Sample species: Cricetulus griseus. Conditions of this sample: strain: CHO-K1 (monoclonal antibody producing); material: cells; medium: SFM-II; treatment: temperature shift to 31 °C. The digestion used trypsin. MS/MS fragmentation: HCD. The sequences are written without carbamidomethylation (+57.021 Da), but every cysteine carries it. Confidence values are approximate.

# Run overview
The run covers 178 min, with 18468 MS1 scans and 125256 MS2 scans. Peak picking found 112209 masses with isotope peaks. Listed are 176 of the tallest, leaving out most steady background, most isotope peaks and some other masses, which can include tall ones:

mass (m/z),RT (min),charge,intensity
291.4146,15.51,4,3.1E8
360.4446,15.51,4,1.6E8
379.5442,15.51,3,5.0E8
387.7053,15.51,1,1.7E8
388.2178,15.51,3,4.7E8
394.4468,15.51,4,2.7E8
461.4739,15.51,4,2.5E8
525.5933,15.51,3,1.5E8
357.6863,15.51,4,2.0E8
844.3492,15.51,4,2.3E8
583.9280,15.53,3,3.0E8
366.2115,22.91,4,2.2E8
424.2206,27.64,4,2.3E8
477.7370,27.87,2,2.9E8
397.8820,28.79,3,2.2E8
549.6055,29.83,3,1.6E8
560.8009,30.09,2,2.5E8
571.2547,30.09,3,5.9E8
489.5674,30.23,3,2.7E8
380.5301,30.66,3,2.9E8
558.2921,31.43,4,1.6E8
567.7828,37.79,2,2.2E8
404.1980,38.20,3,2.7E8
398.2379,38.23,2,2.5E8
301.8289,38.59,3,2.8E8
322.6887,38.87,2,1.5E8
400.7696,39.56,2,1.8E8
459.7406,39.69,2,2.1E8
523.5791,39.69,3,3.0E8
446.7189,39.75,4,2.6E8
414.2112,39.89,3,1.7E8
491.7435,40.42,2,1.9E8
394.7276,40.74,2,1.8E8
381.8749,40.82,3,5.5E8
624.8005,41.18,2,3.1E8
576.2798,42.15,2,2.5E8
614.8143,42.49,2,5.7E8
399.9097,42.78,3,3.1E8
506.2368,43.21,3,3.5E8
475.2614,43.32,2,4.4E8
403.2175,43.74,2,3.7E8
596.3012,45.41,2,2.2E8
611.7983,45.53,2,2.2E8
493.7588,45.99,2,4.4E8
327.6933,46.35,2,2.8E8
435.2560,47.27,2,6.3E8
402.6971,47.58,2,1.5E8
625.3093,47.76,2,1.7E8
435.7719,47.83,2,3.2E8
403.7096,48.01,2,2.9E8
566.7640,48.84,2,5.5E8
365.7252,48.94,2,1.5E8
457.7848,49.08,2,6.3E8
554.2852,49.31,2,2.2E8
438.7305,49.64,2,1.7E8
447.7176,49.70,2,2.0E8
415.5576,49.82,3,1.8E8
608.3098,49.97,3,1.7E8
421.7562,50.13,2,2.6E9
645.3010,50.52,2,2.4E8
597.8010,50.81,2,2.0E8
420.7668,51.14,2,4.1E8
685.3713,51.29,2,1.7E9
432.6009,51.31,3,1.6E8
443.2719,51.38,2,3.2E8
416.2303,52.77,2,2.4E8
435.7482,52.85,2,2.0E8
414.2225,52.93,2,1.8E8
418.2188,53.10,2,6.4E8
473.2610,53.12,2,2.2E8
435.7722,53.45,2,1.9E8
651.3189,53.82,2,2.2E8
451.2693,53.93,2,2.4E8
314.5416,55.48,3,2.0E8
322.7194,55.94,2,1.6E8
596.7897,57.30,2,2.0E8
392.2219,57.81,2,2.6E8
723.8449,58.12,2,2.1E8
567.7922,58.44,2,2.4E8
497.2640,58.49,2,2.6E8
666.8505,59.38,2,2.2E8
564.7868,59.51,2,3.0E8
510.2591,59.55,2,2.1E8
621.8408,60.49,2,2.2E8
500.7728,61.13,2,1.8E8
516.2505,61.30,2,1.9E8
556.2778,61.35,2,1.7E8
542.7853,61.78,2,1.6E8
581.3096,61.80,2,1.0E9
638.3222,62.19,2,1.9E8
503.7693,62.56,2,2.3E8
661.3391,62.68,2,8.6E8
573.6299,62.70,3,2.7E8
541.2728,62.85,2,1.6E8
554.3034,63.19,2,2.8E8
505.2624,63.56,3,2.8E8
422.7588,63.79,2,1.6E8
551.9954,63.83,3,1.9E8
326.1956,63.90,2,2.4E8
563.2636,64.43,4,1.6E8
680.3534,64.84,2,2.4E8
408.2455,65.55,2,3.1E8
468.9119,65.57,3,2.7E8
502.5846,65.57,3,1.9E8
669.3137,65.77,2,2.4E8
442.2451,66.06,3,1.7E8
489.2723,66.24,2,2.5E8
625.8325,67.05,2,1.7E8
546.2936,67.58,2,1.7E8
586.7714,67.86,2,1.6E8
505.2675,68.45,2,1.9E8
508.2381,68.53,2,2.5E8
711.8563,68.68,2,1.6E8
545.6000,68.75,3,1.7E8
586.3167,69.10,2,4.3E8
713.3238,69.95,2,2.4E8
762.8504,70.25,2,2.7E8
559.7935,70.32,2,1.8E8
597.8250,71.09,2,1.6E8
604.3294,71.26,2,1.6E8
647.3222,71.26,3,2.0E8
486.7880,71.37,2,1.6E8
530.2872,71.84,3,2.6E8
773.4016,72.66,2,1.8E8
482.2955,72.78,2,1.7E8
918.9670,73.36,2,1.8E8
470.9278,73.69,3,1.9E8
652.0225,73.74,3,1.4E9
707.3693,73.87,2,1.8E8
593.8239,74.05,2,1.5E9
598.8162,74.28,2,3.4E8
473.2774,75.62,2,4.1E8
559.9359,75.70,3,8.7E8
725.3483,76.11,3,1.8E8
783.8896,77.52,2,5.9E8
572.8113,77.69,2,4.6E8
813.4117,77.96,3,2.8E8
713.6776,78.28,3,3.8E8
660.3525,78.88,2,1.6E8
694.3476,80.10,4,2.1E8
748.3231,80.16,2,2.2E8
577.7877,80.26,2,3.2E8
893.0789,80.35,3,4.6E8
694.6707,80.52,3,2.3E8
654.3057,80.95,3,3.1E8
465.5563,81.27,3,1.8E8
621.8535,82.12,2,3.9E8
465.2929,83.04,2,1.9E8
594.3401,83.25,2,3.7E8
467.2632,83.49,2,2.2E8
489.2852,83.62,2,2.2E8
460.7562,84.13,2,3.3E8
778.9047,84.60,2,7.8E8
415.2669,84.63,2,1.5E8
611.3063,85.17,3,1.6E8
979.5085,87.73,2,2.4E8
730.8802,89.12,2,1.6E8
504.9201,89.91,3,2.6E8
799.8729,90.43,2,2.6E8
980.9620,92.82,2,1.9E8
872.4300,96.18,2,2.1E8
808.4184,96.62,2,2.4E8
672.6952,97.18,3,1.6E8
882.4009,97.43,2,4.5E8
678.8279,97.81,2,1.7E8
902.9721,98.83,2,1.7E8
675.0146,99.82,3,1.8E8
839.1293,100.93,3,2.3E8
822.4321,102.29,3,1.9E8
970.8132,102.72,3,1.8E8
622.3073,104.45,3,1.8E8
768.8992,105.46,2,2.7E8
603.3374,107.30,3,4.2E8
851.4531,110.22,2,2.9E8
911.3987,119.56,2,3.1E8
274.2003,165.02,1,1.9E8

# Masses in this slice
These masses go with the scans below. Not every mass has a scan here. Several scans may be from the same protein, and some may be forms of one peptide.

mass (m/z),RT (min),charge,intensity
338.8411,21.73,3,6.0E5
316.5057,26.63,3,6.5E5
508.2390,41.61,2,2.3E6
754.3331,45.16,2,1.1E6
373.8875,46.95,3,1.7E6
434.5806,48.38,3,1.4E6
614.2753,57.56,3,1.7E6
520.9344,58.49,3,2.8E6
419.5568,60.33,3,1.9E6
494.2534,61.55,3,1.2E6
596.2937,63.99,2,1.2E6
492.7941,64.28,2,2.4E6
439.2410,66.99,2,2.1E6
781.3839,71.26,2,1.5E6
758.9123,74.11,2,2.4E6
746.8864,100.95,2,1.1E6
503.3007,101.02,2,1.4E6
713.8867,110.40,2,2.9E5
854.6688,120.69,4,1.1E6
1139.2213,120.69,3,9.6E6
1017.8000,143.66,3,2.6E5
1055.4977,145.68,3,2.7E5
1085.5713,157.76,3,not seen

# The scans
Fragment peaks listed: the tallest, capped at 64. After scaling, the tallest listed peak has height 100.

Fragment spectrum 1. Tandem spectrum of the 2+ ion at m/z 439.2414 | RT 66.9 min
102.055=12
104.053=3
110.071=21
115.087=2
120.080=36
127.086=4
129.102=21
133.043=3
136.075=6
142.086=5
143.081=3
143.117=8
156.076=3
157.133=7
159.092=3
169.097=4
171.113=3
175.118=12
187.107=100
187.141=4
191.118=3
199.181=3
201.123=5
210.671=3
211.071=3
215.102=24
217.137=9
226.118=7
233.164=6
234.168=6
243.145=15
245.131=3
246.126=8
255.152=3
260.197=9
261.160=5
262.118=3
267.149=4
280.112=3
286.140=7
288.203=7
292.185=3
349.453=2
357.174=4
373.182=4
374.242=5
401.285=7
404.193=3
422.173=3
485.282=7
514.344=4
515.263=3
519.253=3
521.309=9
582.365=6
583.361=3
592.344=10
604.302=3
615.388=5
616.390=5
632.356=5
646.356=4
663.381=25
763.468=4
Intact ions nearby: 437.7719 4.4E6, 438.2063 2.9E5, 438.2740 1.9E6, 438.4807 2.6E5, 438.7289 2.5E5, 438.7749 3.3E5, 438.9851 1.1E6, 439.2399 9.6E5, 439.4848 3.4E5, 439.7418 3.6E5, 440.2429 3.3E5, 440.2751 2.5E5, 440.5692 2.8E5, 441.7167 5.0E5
Annotation: 187.107 -> a2 | 120.080 -> F immonium | 663.381 -> y6 | 215.102 -> b2 | 243.145 -> internal NK | 592.344 -> y5 | 260.197 -> y2 | 521.309 -> y4 | 143.117 -> internal VA-28 | 286.140 -> b3 | 374.242 -> y3 | 261.160 -> y4^2 | 646.356 -> y6-17 | 357.174 -> b4 | 171.113 -> internal VA | 143.081 -> internal AA | 404.193 -> internal AAFN | 262.118 -> internal FN | 115.087 -> internal AA-28
Proposed sequence: DVAAFNKI
Probability correct: 95%

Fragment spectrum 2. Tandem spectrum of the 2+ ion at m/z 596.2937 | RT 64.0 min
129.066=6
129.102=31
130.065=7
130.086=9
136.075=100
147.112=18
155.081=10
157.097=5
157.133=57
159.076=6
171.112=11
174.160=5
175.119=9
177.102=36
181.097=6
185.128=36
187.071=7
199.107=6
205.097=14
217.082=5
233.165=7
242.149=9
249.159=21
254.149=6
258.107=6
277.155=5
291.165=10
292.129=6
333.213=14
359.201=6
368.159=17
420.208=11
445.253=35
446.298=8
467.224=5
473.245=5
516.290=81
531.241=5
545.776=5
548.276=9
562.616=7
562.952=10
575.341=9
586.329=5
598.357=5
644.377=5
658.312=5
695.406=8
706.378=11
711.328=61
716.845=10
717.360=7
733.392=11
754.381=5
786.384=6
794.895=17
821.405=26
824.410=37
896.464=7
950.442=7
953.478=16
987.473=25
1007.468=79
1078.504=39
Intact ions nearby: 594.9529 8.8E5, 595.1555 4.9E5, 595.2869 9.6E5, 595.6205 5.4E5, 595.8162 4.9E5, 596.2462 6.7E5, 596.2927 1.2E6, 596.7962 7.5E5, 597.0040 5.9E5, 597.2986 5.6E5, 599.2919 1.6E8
Annotation: 1007.468 -> y9 | 157.133 -> a2 | 1078.504 -> y10 | 185.128 -> b2 | 129.102 -> y1-18 | 821.405 -> y7 | 147.112 -> y1 | 333.213 -> y3 | 706.378 -> y6 | 575.341 -> y5 | 242.149 -> b3 | 130.086 -> y1-17 | 446.298 -> y4 | 950.442 -> y8 | 258.107 -> internal AGE | 531.241 -> y10-17^2
Proposed sequence: LAGEDMEISVK
Probability correct: 90%
Probably co-isolated: GFYIYQEGSK, 2+, precursor 596.28. Ions: 205.097 -> b2 | 291.165 -> y3 | 368.159 -> b3 | 420.208 -> y4 | 711.328 -> y6 | 824.410 -> y7 | 987.473 -> y8

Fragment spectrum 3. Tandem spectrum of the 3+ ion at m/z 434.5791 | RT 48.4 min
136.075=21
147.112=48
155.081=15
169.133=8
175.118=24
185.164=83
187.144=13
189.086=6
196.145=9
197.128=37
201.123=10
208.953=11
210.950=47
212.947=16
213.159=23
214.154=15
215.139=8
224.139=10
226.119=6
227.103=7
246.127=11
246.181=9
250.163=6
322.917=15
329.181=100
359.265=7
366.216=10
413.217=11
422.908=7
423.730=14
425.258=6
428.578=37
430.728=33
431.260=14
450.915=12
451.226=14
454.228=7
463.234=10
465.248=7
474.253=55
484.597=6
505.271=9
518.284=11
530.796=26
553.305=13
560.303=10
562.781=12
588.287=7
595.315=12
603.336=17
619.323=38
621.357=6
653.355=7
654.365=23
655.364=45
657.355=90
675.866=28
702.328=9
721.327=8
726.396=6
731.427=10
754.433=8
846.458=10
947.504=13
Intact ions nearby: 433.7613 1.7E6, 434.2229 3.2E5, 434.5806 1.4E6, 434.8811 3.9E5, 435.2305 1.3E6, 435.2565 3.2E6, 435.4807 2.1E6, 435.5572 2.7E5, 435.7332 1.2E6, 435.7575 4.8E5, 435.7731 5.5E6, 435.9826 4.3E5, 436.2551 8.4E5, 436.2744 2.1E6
Annotation: 474.253 -> y8^2 | 147.112 -> y1 | 428.578 -> parent-18^3 | 530.796 -> y9^2 | 603.336 -> y5 | 214.154 -> a2 | 423.730 -> y7^2 | 947.504 -> y8 | 463.234 -> b8-18^2 | 366.216 -> y6^2 | 731.427 -> y6 | 224.139 -> b2-18 | 846.458 -> y7 | 246.181 -> y2 | 465.248 -> y8-18^2 | 359.265 -> y3
Proposed sequence: QIITDKEDLVK
Probability correct: 99%

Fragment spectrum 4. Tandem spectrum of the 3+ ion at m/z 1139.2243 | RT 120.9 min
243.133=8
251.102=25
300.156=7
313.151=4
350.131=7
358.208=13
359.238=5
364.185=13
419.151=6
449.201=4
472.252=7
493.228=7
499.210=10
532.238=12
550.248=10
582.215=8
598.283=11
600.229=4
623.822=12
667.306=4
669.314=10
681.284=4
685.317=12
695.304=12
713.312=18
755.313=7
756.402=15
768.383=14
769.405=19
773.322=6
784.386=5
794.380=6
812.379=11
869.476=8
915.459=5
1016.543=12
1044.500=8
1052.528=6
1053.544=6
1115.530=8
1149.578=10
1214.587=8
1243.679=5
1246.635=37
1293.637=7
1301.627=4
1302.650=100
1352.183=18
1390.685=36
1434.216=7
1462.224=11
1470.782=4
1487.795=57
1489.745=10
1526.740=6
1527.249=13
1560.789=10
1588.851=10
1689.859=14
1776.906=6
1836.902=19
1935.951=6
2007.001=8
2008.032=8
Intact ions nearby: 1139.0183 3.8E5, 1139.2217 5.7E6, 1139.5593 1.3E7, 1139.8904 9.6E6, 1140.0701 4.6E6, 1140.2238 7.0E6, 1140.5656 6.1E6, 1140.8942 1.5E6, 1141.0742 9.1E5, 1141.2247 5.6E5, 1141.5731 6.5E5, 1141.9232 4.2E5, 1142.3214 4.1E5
Annotation: 1302.650 -> y25^2 | 1246.635 -> y11 | 1390.685 -> y13 | 251.102 -> b2 | 769.405 -> y6 | 1836.902 -> y17 | 713.312 -> b6 | 1352.183 -> y26^2 | 1527.249 -> y29^2 13C | 364.185 -> b3 | 685.317 -> a6 | 623.822 -> y11^2 | 532.238 -> b5-18 | 695.304 -> b6-18 | 1462.224 -> y28^2 | 812.379 -> b7 | 598.283 -> internal PSQADV | 1489.745 -> y14 | 499.210 -> internal PSQAD | 1560.789 -> y15 | 1149.578 -> y10 | 550.248 -> b5 | 243.133 -> internal IE | 2007.001 -> y19 | 493.228 -> b4 | 350.131 -> internal EGY | 300.156 -> internal IEG | 1293.637 -> y25-18^2 | 1053.544 -> y20^2 | 1935.951 -> y18 | 1526.740 -> y29^2 | 1052.528 -> y9 | 784.386 -> a7 | 359.238 -> y3 | 449.201 -> internal EGYV | 313.151 -> internal PSQ
Proposed sequence: SYIEGYVPSQADVAVFEAVSGPPPADLCHALR
Probability correct: 99%
Probably co-isolated: VEGSESTTPFNLFIGNLNPNK, 2+, precursor 1139.56. Ions: 358.208 -> y3 | 472.252 -> y4 | 756.402 -> y7 | 869.476 -> y8 | 1016.543 -> y9 | 1243.679 -> y11 | 1487.795 -> y13 | 1588.851 -> y14

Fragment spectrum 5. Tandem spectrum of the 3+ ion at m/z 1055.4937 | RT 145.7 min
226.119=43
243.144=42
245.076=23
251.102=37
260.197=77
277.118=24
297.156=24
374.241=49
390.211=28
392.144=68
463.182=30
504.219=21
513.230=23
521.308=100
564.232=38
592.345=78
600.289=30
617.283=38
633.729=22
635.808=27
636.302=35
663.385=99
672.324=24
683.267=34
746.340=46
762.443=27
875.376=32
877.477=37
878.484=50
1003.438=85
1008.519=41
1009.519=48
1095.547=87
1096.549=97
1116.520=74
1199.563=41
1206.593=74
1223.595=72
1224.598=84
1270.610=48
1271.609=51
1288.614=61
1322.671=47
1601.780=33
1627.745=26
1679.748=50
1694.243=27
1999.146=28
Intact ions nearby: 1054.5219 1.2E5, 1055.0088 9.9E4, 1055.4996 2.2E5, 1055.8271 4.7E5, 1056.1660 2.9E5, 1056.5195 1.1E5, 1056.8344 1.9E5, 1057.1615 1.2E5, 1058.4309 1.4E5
Compared with scan 1, the neutral mass is about 2286.99 Da heavier. The peaks in common include that scan's y2, y3, y4, y5 and y6.
Annotation: 521.308 -> y4 | 663.385 -> y6 | 1096.549 -> y10 13C | 1095.547 -> y10 | 1003.438 -> b9 | 1224.598 -> y11 13C | 592.345 -> y5 | 260.197 -> y2 | 1116.520 -> b10 | 1206.593 -> y11-17 | 1223.595 -> y11 | 392.144 -> internal FED | 1288.614 -> b12 | 1271.609 -> b12-18 13C | 1679.748 -> b15 | 374.241 -> y3 | 1009.519 -> y9 13C | 1270.610 -> b12-18 | 1322.671 -> y12 | 746.340 -> b7 | 243.144 -> internal NK | 1008.519 -> y9 | 1199.563 -> b11-18 | 877.477 -> y8 | 875.376 -> b8 | 463.182 -> internal AFED | 390.211 -> internal FNK | 762.443 -> y7 | 277.118 -> internal FE | 245.076 -> internal ED | 504.219 -> b5
Proposed sequence: VGTDMLEEQITAFEDYVQSMDVAAFNKI
Probability correct: 99%

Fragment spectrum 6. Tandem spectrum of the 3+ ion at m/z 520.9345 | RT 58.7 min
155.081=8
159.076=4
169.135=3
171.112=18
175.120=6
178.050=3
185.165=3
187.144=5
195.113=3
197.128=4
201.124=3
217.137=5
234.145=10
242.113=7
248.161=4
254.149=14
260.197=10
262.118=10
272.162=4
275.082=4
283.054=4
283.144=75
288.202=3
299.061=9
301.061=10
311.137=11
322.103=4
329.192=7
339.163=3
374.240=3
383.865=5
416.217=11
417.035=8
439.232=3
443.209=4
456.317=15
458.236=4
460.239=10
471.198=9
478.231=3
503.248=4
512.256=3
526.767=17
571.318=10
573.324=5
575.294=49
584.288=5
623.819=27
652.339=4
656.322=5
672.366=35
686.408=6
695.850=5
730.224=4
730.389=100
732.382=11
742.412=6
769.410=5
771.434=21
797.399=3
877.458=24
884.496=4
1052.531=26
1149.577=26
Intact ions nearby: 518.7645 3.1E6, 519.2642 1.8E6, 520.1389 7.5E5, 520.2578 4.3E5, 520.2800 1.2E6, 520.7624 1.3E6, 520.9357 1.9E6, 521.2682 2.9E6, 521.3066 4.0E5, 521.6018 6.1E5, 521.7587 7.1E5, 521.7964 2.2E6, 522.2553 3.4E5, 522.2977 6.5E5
Against scan 4, the neutral mass is about 1854.87 Da lighter. The peaks in common include that scan's y6, y9, y10 and y11^2.
Annotation: 575.294 -> y10^2 | 623.819 -> y11^2 | 1149.577 -> y10 | 1052.531 -> y9 | 171.112 -> b2 | 526.767 -> y9^2 | 242.113 -> internal SGP | 175.120 -> y1 | 769.410 -> y6 | 656.322 -> y5 | 695.850 -> y13^2 | 652.339 -> y12^2 | 339.163 -> internal SGPP | 478.231 -> internal PPPAD | 288.202 -> y2
Proposed sequence: AVSGPPPADLCHALR
Probability correct: 99%

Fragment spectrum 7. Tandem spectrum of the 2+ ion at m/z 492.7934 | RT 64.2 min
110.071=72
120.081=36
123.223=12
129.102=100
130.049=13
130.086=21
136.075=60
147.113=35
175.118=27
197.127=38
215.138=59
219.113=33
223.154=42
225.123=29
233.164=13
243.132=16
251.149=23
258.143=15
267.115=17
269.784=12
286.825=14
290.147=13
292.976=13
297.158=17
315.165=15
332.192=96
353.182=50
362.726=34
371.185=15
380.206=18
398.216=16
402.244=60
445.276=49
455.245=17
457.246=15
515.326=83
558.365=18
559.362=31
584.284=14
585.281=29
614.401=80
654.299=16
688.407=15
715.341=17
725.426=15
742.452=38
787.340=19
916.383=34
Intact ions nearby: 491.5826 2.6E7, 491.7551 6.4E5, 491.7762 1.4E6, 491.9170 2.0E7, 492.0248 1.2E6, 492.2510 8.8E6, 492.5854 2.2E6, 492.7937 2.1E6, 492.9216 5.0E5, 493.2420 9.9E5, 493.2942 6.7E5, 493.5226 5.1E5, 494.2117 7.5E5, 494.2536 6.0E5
Annotation: 515.326 -> y4 | 614.401 -> y5 | 402.244 -> y3 | 215.138 -> a2 | 353.182 -> b3-18 | 742.452 -> y6 | 225.123 -> b2-18 | 175.118 -> y1 | 243.132 -> b2 | 725.426 -> y6-17
Proposed sequence: ELQVILNR
Probability correct: 99%
Probably co-isolated: HIFGESDELIGQK, 3+, precursor 491.58. Ions: 147.113 -> y1 | 251.149 -> b2 | 332.192 -> y3 | 398.216 -> b3 | 445.276 -> y4 | 584.284 -> b5

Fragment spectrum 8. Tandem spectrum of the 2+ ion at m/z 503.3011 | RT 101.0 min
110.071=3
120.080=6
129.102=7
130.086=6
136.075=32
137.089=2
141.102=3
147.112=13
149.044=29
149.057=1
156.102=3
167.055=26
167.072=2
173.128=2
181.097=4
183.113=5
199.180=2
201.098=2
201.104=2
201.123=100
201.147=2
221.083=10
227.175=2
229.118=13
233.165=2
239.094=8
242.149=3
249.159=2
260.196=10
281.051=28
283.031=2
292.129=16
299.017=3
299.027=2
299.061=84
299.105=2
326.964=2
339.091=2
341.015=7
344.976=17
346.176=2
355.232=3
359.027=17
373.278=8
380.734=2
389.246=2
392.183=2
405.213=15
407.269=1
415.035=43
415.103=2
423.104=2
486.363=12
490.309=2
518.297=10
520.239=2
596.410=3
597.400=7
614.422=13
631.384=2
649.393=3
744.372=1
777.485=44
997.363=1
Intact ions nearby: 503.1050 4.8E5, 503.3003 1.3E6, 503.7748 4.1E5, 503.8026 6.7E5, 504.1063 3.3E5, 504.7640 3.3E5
Annotation: 201.123 -> a2 | 777.485 -> y6 | 136.075 -> Y immonium | 292.129 -> internal YQ | 405.213 -> internal LYQ | 229.118 -> b2 | 614.422 -> y5 | 147.112 -> y1 | 486.363 -> y4 | 260.196 -> y2 | 518.297 -> internal LYQI | 373.278 -> y3 | 597.400 -> y5-17 | 129.102 -> y1-18 | 130.086 -> y1-17 | 242.149 -> internal QI | 355.232 -> internal QII | 389.246 -> y6^2 | 199.180 -> internal II-28 | 380.734 -> y6-17^2 | 227.175 -> internal II | 520.239 -> b4 | 392.183 -> b3
Proposed sequence: DLYQIILK
Probability correct: 99%

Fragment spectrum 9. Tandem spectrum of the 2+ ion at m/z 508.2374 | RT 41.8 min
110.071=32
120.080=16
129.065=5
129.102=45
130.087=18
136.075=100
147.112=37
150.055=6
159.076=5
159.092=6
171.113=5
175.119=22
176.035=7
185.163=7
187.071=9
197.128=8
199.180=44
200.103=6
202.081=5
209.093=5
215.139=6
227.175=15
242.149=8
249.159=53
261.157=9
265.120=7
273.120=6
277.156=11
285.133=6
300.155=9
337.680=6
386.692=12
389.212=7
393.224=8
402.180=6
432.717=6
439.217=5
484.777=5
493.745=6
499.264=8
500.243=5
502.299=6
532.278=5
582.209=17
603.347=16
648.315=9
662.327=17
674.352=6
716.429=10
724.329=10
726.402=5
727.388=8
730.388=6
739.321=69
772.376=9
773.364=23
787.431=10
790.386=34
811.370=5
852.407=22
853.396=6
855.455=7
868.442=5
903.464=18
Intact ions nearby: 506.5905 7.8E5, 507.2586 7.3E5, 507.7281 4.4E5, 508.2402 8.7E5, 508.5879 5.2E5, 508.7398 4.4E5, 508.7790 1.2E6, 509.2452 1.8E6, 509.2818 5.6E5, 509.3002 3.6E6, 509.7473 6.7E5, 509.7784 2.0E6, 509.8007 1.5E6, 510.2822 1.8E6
Annotation: 136.075 -> Y immonium | 739.321 -> y6 | 249.159 -> a2 | 129.102 -> y1-18 | 147.112 -> y1 | 852.407 -> y7 | 130.087 -> y1-17 | 277.156 -> b2 | 439.217 -> y3
Proposed sequence: YLGQDYEK
Probability correct: 98%
Probably co-isolated: ILQCLQNK, 2+, precursor 508.78. Ions: 227.175 -> b2 | 261.157 -> y2 | 389.212 -> y3 | 502.299 -> y4 | 662.327 -> y5 | 790.386 -> y6 | 903.464 -> y7

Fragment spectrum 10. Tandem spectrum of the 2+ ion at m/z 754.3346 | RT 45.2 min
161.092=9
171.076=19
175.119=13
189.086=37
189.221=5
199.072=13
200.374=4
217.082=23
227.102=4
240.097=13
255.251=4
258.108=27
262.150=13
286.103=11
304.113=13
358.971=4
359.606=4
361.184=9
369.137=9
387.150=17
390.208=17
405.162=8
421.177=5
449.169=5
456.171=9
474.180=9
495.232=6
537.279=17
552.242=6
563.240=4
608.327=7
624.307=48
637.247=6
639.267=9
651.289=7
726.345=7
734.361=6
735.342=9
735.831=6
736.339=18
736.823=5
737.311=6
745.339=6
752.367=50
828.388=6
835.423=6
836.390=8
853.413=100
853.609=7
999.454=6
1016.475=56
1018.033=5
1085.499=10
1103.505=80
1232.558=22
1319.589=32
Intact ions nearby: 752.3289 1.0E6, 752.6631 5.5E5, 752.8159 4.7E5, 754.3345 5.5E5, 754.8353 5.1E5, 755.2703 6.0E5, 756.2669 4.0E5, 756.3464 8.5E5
Annotation: 853.413 -> y7 | 1103.505 -> y9 | 1016.475 -> y8 | 752.367 -> y6 | 624.307 -> y5 | 189.086 -> b2 | 1319.589 -> y11 | 258.108 -> b3-18 | 217.082 -> internal SE | 1232.558 -> y10 | 171.076 -> b2-18 | 390.208 -> y3 | 537.279 -> y4 | 387.150 -> b4-18 | 304.113 -> internal SES | 175.119 -> y1 | 199.072 -> internal SE-18 | 262.150 -> y2 | 286.103 -> internal SES-18 | 1085.499 -> y9-18 | 474.180 -> b5-18 | 735.342 -> y6-17 | 161.092 -> a2 | 405.162 -> b4 | 836.390 -> y7-17 | 651.289 -> y11-18^2 | 637.247 -> b6-18 | 999.454 -> y8-17 | 734.361 -> y6-18 | 745.339 -> parent-18^2
Proposed sequence: STSESYTQSFQSR
Probability correct: 99%

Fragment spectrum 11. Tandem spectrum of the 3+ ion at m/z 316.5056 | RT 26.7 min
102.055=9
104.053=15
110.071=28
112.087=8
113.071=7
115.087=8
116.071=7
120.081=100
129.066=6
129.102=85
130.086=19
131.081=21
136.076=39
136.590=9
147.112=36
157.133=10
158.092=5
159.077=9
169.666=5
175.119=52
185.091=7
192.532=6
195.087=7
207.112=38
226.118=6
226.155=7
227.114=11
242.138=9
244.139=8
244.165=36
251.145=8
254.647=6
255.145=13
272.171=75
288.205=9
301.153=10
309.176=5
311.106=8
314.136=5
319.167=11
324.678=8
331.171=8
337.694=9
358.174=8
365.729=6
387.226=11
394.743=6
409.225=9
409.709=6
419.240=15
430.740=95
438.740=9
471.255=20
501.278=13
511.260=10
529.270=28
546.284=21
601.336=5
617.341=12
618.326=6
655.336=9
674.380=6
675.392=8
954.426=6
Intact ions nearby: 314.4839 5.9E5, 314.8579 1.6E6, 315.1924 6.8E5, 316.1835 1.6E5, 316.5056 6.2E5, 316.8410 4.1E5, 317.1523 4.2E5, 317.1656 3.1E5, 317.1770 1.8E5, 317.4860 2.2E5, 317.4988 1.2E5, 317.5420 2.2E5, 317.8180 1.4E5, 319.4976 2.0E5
Annotation: 120.081 -> F immonium | 430.740 -> y7^2 | 272.171 -> y2 | 175.119 -> y1 | 529.270 -> b5 | 419.240 -> y3 | 255.145 -> y2-17 | 501.278 -> a5 | 617.341 -> y5 | 387.226 -> y6^2 | 511.260 -> b5-18 | 136.590 -> y2^2 | 112.087 -> R-17 immonium | 331.171 -> b3 | 158.092 -> y1-17 | 309.176 -> y5^2
Proposed sequence: SSRPTFPR
Probability correct: 99%

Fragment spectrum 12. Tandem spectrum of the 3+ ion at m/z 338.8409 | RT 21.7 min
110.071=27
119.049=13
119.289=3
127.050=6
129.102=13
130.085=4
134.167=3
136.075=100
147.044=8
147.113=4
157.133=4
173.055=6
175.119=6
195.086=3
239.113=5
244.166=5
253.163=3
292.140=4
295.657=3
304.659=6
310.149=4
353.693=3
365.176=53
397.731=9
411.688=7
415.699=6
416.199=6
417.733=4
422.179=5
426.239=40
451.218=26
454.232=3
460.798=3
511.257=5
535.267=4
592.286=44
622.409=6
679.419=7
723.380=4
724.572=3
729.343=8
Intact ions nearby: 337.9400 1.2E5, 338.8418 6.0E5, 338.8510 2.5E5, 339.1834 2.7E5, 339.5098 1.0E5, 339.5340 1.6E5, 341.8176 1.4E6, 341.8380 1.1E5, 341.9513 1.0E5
Annotation: 365.176 -> y6^2 | 592.286 -> y5 | 110.071 -> H immonium | 451.218 -> y8^2 | 729.343 -> y6 | 416.199 -> y7^2 13C | 175.119 -> y1 | 415.699 -> y7^2 | 422.179 -> y3 | 157.133 -> a2 | 310.149 -> internal ATH | 292.140 -> internal ATH-18 | 535.267 -> y4
Proposed sequence: IATHGLCSR
Probability correct: 99%

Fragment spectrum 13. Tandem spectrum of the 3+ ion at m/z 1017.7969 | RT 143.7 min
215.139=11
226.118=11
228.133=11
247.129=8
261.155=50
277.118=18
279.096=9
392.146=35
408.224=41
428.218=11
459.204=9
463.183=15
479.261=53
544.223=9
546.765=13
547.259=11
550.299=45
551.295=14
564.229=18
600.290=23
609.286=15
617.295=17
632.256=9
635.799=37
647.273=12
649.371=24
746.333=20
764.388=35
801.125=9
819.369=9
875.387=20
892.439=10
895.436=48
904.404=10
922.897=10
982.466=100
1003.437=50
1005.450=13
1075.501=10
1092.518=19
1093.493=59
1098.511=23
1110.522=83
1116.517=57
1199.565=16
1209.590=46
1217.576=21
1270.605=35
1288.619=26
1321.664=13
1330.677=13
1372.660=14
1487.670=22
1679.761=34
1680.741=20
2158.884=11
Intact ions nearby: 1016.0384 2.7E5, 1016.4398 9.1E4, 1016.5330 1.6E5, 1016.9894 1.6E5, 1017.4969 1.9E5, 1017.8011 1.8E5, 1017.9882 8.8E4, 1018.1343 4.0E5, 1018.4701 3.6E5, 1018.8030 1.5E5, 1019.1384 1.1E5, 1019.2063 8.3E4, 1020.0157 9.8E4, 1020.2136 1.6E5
Against scan 5, the neutral mass is about 113.09 Da lighter. The peaks in common include scan 5's b7, b8, b9, b10, b12 and b15. Shifted by that mass: scan 5's y3 to 261.155 (y2 here), y4 to 408.224 (y3 here), y5 to 479.261 (y4 here), y6 to 550.299 (y5 here), y8 to 764.388 (y7 here).
Annotation: 982.466 -> y9 | 1110.522 -> y10 | 1093.493 -> y10-17 | 1116.517 -> b10 | 479.261 -> y4 | 1003.437 -> b9 | 261.155 -> y2 | 895.436 -> y8 | 1209.590 -> y11 | 550.299 -> y5 | 408.224 -> y3 | 1270.605 -> b12-18 | 392.146 -> internal FED | 764.388 -> y7 | 1679.761 -> b15 | 1288.619 -> b12 | 649.371 -> y6 | 1098.511 -> b10-18 | 1487.670 -> y13 | 1217.576 -> b11 | 746.333 -> b7 | 875.387 -> b8 | 1092.518 -> y10-18 | 277.118 -> internal FE | 617.295 -> b6 | 1199.565 -> b11-18 | 463.183 -> internal AFED | 1372.660 -> y12 | 546.765 -> y10-18^2 | 215.139 -> internal IT | 228.133 -> internal VQ | 547.259 -> y10-17^2 | 279.096 -> internal DY
Proposed sequence: VGTDMLEEQITAFEDYVQSMDVAAFNK
Probability correct: 99%

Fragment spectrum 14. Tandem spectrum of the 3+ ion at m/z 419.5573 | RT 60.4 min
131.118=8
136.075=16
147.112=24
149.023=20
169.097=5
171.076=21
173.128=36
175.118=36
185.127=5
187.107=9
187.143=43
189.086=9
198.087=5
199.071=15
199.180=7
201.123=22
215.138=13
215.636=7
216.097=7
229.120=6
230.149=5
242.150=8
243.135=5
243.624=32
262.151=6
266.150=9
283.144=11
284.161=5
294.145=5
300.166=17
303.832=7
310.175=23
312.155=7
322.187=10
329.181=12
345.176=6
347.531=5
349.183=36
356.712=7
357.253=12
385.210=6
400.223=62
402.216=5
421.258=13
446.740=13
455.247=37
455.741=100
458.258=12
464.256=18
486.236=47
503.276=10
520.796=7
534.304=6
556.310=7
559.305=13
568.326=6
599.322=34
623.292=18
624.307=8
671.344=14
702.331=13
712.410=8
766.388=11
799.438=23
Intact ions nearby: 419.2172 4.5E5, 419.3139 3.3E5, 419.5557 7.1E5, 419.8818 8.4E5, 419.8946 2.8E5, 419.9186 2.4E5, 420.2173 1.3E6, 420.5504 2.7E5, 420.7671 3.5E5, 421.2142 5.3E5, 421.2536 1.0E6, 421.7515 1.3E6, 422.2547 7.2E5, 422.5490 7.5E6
Annotation: 455.741 -> y8-17^2 | 400.223 -> y7^2 | 486.236 -> y4 | 455.247 -> y8-18^2 | 349.183 -> y3 | 173.128 -> internal SL-28 | 175.118 -> y1 | 599.322 -> y5 | 243.624 -> y4^2 | 799.438 -> y7 | 201.123 -> internal SL | 464.256 -> y8^2 | 300.166 -> y5^2 | 199.071 -> b2-18 | 329.181 -> internal SLQ | 189.086 -> a2 | 242.150 -> internal LQ | 712.410 -> y6 | 312.155 -> b3-18 | 520.796 -> y9^2 | 216.097 -> internal QS | 356.712 -> y6^2 | 262.151 -> y2 | 347.531 -> y9^3 | 198.087 -> internal QS-18
Proposed sequence: ESLQSLLHSSR
Probability correct: 99%
Probably co-isolated: TKDIEDVFYK, 3+, precursor 419.88. Ions: 147.112 -> y1 | 230.149 -> b2 | 310.175 -> y2 | 345.176 -> b3 | 458.258 -> b4 | 556.310 -> y4 | 671.344 -> y5 | 702.331 -> b6

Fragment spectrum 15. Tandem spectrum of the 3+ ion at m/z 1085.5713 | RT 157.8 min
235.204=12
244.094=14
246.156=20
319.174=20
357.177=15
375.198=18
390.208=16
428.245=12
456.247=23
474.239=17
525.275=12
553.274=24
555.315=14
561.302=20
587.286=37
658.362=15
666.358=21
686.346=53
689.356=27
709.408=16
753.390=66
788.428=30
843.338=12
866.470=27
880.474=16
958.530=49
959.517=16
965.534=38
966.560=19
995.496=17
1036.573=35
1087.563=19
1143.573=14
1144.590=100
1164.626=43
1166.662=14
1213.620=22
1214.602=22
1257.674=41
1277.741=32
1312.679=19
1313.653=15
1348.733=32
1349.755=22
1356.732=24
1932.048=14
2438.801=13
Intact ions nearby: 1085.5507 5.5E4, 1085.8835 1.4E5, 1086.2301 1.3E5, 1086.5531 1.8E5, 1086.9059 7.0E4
Annotation: 1144.590 -> y11 | 686.346 -> b7 | 958.530 -> y9 | 1257.674 -> y12 | 587.286 -> b6 | 788.428 -> y7 | 689.356 -> y6 | 1356.732 -> y13 | 456.247 -> b5 | 246.156 -> y2 | 561.302 -> y5 | 1087.563 -> y10 | 375.198 -> y3 | 357.177 -> b4 | 658.362 -> a7 | 244.094 -> b3
Proposed sequence: GGELVMVPNIEAILEDFAVLGEGLVQSVEAR
Probability correct: 99%

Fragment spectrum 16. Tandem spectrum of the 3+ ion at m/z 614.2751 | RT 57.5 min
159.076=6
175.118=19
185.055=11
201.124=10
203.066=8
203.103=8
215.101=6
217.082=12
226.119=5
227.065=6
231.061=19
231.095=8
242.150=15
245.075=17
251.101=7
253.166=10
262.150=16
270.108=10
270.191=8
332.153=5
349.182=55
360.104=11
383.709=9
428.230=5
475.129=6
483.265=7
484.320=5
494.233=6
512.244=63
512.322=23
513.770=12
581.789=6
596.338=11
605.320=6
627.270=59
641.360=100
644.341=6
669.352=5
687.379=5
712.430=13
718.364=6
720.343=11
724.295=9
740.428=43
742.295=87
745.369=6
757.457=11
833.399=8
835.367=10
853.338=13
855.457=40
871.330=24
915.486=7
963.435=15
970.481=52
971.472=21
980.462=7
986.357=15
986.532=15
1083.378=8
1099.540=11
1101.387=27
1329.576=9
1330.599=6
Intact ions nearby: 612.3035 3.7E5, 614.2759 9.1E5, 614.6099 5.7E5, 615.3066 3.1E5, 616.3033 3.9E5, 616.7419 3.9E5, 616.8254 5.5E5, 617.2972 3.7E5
Annotation: 641.360 -> b5 | 742.295 -> y6 | 512.244 -> y4 | 627.270 -> y5 | 349.182 -> y3 | 970.481 -> b8 | 740.428 -> b6 | 855.457 -> b7 | 1101.387 -> y9 | 512.322 -> b4 | 231.061 -> internal DD | 175.118 -> y1 | 245.075 -> internal DE | 262.150 -> y2 | 712.430 -> a6 | 217.082 -> internal DE-28 | 360.104 -> internal DDE | 253.166 -> b2-17 | 1329.576 -> b11 | 203.066 -> internal DD-28 | 1083.378 -> y9-18 | 270.191 -> b2 | 251.101 -> internal YS | 494.233 -> y4-18 | 227.065 -> internal DE-18 | 215.101 -> internal VD | 475.129 -> internal DDED | 332.153 -> y3-17 | 484.320 -> a4 | 428.230 -> b7^2
Proposed sequence: IRLEEVDDEDDYSSR
Probability correct: 99%

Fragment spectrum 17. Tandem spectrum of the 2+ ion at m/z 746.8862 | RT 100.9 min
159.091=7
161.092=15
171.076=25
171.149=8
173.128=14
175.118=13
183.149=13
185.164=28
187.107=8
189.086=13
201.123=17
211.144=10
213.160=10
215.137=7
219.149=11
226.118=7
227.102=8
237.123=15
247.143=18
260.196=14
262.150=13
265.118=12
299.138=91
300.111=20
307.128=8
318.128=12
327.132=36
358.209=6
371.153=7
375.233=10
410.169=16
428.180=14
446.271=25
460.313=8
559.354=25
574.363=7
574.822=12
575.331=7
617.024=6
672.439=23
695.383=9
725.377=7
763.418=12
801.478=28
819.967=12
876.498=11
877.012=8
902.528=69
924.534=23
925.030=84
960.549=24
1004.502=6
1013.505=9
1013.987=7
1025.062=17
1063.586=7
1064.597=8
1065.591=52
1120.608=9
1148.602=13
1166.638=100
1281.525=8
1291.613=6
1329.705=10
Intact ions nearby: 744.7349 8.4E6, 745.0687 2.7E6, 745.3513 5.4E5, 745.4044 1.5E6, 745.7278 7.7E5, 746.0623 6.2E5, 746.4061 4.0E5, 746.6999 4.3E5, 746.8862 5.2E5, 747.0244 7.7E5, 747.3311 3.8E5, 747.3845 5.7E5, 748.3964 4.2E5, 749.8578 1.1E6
Annotation: 1166.638 -> y10 | 299.138 -> a2 | 902.528 -> y8 | 1065.591 -> y9 | 327.132 -> b2 | 801.478 -> y7 | 559.354 -> y5 | 446.271 -> y4 | 672.439 -> y6 | 201.123 -> internal IS | 410.169 -> b3-18 | 237.123 -> internal YT-28 | 428.180 -> b3 | 173.128 -> internal IS-28 | 262.150 -> y2 | 175.118 -> y1 | 574.822 -> y10-18^2 | 265.118 -> internal YT | 375.233 -> y3 | 1329.705 -> y11 | 358.209 -> y3-17
Proposed sequence: YYTYTELLAISR
Probability correct: 99%

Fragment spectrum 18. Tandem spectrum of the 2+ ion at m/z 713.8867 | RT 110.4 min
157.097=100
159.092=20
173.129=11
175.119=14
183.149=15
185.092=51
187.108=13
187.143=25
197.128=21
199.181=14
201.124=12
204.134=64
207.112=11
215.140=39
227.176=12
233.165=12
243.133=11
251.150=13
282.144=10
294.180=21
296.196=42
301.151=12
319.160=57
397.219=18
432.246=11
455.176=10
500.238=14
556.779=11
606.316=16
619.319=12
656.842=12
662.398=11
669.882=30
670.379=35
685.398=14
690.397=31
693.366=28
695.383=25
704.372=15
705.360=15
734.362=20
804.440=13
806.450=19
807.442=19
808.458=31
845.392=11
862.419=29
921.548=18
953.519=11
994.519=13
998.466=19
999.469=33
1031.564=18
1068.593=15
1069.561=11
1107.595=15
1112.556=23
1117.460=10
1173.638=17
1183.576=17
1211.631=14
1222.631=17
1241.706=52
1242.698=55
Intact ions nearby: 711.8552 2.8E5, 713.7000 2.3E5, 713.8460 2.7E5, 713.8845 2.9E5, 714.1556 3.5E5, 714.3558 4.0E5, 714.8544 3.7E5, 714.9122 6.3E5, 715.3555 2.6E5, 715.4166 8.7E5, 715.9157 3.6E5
Annotation: 157.097 -> a2 | 1242.698 -> y11 | 185.092 -> b2 | 670.379 -> y12^2 | 808.458 -> y7 | 695.383 -> y6 | 397.219 -> y3 | 921.548 -> y8 | 619.319 -> b6 | 243.133 -> y2-17
Proposed sequence: SPSSFLLANLHLQ
Probability correct: 99%

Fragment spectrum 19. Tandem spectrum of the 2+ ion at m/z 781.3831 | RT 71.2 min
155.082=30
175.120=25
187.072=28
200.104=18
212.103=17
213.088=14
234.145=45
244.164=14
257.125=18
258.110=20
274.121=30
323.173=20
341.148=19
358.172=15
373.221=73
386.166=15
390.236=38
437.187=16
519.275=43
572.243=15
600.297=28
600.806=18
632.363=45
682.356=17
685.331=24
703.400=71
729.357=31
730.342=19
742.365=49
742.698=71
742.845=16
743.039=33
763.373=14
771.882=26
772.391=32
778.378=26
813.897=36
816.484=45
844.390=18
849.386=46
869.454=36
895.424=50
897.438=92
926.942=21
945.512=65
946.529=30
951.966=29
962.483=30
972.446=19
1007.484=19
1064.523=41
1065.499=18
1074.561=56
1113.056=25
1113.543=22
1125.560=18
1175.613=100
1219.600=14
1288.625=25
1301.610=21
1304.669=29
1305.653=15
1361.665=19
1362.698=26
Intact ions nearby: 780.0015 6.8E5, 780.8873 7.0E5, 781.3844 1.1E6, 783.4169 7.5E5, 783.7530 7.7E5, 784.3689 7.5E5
Annotation: 1175.613 -> y11 | 703.400 -> y7 | 945.512 -> y9 | 1074.561 -> y10 | 816.484 -> y8 | 234.145 -> y2 | 632.363 -> y6 | 519.275 -> y5 | 390.236 -> y4 | 772.391 -> parent-17^2 | 1304.669 -> y12 | 771.882 -> parent-18^2 | 258.110 -> internal AGE | 1361.665 -> y13 | 257.125 -> b4 | 200.104 -> b3 | 358.172 -> a5 | 386.166 -> b5
Proposed sequence: GAAGETEELALEGVSK selected as M+1
Probability correct: 90%

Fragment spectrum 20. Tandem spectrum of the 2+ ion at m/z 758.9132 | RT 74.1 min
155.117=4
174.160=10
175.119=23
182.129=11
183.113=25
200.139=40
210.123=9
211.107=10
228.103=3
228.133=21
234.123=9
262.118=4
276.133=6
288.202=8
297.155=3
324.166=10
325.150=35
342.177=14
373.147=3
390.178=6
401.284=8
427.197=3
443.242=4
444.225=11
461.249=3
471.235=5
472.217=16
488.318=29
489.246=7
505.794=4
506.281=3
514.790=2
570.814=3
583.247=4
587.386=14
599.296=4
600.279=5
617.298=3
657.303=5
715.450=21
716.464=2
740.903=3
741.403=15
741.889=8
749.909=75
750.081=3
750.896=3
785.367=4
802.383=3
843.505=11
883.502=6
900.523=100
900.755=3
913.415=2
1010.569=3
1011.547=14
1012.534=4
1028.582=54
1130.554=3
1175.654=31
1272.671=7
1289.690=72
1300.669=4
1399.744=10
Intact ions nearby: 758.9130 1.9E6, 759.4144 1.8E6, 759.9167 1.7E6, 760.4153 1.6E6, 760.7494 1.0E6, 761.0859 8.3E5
Annotation: 900.523 -> y8 | 749.909 -> parent-18^2 | 1289.690 -> y11 | 1028.582 -> y9 | 200.139 -> a2 | 325.150 -> b3-17 | 1175.654 -> y10 | 488.318 -> y4 | 175.119 -> y1 | 715.450 -> y6 | 228.133 -> b2 | 472.217 -> b4-17 | 587.386 -> y5 | 1011.547 -> y9-17 | 342.177 -> b3 | 843.505 -> y7 | 211.107 -> b2-17 | 324.166 -> b3-18 | 234.123 -> internal NF-28 | 210.123 -> b2-18 | 288.202 -> y2 | 401.284 -> y3 | 489.246 -> b4 | 1272.671 -> y11-17 | 390.178 -> internal NFQ | 276.133 -> internal FQ | 883.502 -> y8-17 | 657.303 -> b6-17 | 471.235 -> b4-18 | 600.279 -> b5-17 | 262.118 -> internal NF | 505.794 -> y9-18^2 | 599.296 -> b5-18 | 785.367 -> b7-17 | 506.281 -> y9-17^2 | 802.383 -> b7 | 1010.569 -> y9-18 | 617.298 -> b5 | 461.249 -> a4 | 913.415 -> b8-17 | 514.790 -> y9^2
Proposed sequence: QVNFQGQQVSLIR
Probability correct: 99%

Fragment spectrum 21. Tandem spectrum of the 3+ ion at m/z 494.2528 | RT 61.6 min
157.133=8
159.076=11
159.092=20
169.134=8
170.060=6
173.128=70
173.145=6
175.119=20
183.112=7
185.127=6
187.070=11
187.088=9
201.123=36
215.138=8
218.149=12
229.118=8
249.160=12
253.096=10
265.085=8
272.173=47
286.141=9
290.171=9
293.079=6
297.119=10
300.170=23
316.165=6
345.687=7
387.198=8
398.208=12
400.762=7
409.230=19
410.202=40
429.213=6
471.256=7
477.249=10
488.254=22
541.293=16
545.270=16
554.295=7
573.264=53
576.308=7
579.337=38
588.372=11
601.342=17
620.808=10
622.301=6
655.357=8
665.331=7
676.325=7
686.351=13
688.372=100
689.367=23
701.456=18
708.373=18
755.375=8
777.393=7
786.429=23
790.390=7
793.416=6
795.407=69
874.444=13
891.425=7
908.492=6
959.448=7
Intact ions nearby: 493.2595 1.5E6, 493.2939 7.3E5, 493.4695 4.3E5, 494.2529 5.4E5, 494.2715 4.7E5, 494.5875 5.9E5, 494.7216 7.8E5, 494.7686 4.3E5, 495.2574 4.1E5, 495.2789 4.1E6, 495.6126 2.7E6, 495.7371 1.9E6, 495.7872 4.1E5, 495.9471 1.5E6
Annotation: 795.407 -> y6 | 573.264 -> b5 | 488.254 -> parent-18^3 | 175.119 -> y1 | 686.351 -> b6 | 398.208 -> y6^2 | 777.393 -> y6-18 | 908.492 -> y7
Proposed sequence: M[Oxidation]PNITLTYDIQR
Probability correct: 85%

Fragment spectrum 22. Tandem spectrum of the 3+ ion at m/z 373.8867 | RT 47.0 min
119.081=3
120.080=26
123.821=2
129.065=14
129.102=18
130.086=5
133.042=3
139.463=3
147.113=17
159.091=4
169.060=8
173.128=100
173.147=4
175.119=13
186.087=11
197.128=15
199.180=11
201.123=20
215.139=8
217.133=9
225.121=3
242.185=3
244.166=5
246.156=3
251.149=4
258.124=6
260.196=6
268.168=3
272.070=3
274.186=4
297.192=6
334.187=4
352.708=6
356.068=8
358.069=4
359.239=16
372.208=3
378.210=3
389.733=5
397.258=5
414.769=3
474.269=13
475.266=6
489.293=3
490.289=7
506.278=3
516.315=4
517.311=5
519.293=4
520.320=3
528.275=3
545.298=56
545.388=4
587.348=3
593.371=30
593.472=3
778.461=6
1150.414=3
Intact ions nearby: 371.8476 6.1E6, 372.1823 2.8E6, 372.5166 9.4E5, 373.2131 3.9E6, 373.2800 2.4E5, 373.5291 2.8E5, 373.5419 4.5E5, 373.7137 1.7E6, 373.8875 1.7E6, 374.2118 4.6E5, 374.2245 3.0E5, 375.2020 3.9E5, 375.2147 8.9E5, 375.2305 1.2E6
Annotation: 593.371 -> y5 | 129.102 -> y1-18 | 147.113 -> y1 | 215.139 -> a2 | 297.192 -> y5^2 | 260.196 -> y2 | 352.708 -> y6-17^2 | 778.461 -> y7 | 130.086 -> y1-17 | 397.258 -> y3 | 389.733 -> y7^2 | 242.185 -> y2-18 | 225.121 -> b2-18
Proposed sequence: ELVGQPVHLK
Probability correct: 99%

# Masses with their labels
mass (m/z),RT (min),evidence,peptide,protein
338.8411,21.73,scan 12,IATHGLCSR,Protein FAM91A1 isoform X7 (A0A9J7GJ86)
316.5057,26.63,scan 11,SSRPTFPR,Abhd4
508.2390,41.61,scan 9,YLGQDYEK,Calpain-1 catalytic subunit (G3ILW1)
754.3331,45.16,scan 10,STSESYTQSFQSR,Pi4k2a
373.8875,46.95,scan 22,ELVGQPVHLK,Calpain-1 catalytic subunit (G3ILW1)
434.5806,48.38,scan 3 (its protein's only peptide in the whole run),QIITDKEDLVK,Vacuolar protein sorting-associated protein 37A (A0A061INQ1) (rests on one peptide)
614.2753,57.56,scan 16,IRLEEVDDEDDYSSR,Calpain-1 catalytic subunit (G3ILW1)
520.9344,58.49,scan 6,AVSGPPPADLCHALR,Eef1b2
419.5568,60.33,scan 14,ESLQSLLHSSR,Protein FAM91A1 isoform X7 (A0A9J7GJ86)
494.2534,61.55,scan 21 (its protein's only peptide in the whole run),M[Oxidation]PNITLTYDIQR,Grik1 (rests on one peptide)
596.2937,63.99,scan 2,LAGEDMEISVK,Calpain-1 catalytic subunit (G3ILW1)
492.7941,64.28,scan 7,ELQVILNR,Calpain-1 catalytic subunit (G3ILW1)
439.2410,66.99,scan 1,DVAAFNKI,Eef1b2
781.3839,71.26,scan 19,GAAGETEELALEGVSK selected as M+1,Nol6
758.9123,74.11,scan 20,QVNFQGQQVSLIR,Calpain-1 catalytic subunit (G3ILW1)
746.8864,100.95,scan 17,YYTYTELLAISR,C6H19orf48
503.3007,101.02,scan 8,DLYQIILK,Calpain-1 catalytic subunit (G3ILW1)
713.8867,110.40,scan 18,SPSSFLLANLHLQ,Protein FAM91A1 isoform X7 (A0A9J7GJ86)
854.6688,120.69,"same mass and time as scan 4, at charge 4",SYIEGYVPSQADVAVFEAVSGPPPADLCHALR,Eef1b2
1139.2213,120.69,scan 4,SYIEGYVPSQADVAVFEAVSGPPPADLCHALR,Eef1b2
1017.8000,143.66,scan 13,VGTDMLEEQITAFEDYVQSMDVAAFNK,Eef1b2
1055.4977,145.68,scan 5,VGTDMLEEQITAFEDYVQSMDVAAFNKI,Eef1b2
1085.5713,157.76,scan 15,GGELVMVPNIEAILEDFAVLGEGLVQSVEAR,Nol6

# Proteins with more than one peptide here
- Scans 1, 4, 5, 6 and 13: 5 peptides of Elongation factor 1-beta (Eef1b2, A0A3L7IBK4). These scans cover residues 23-54 and 198-225 of its 225 residues.
- Scans 2, 7, 8, 9, 16, 20 and 22: 7 peptides of Calpain-1 catalytic subunit (I79_024883, G3ILW1). These scans cover residues 37-44, 233-240, 281-293, 399-413, 451-460 and 553-571 of its 740 residues.
- Scans 12, 14 and 18: 3 peptides of Protein FAM91A1 isoform X7 (LOC103158860, A0A9J7GJ86). These scans cover residues 744-763 and 826-838 of its 838 residues.
- Scans 15 and 19: 2 peptides of Nucleolar protein 6 (Nol6, A0A8C2MS37). These scans cover residues 12-27 and 1105-1135 of its 1141 residues.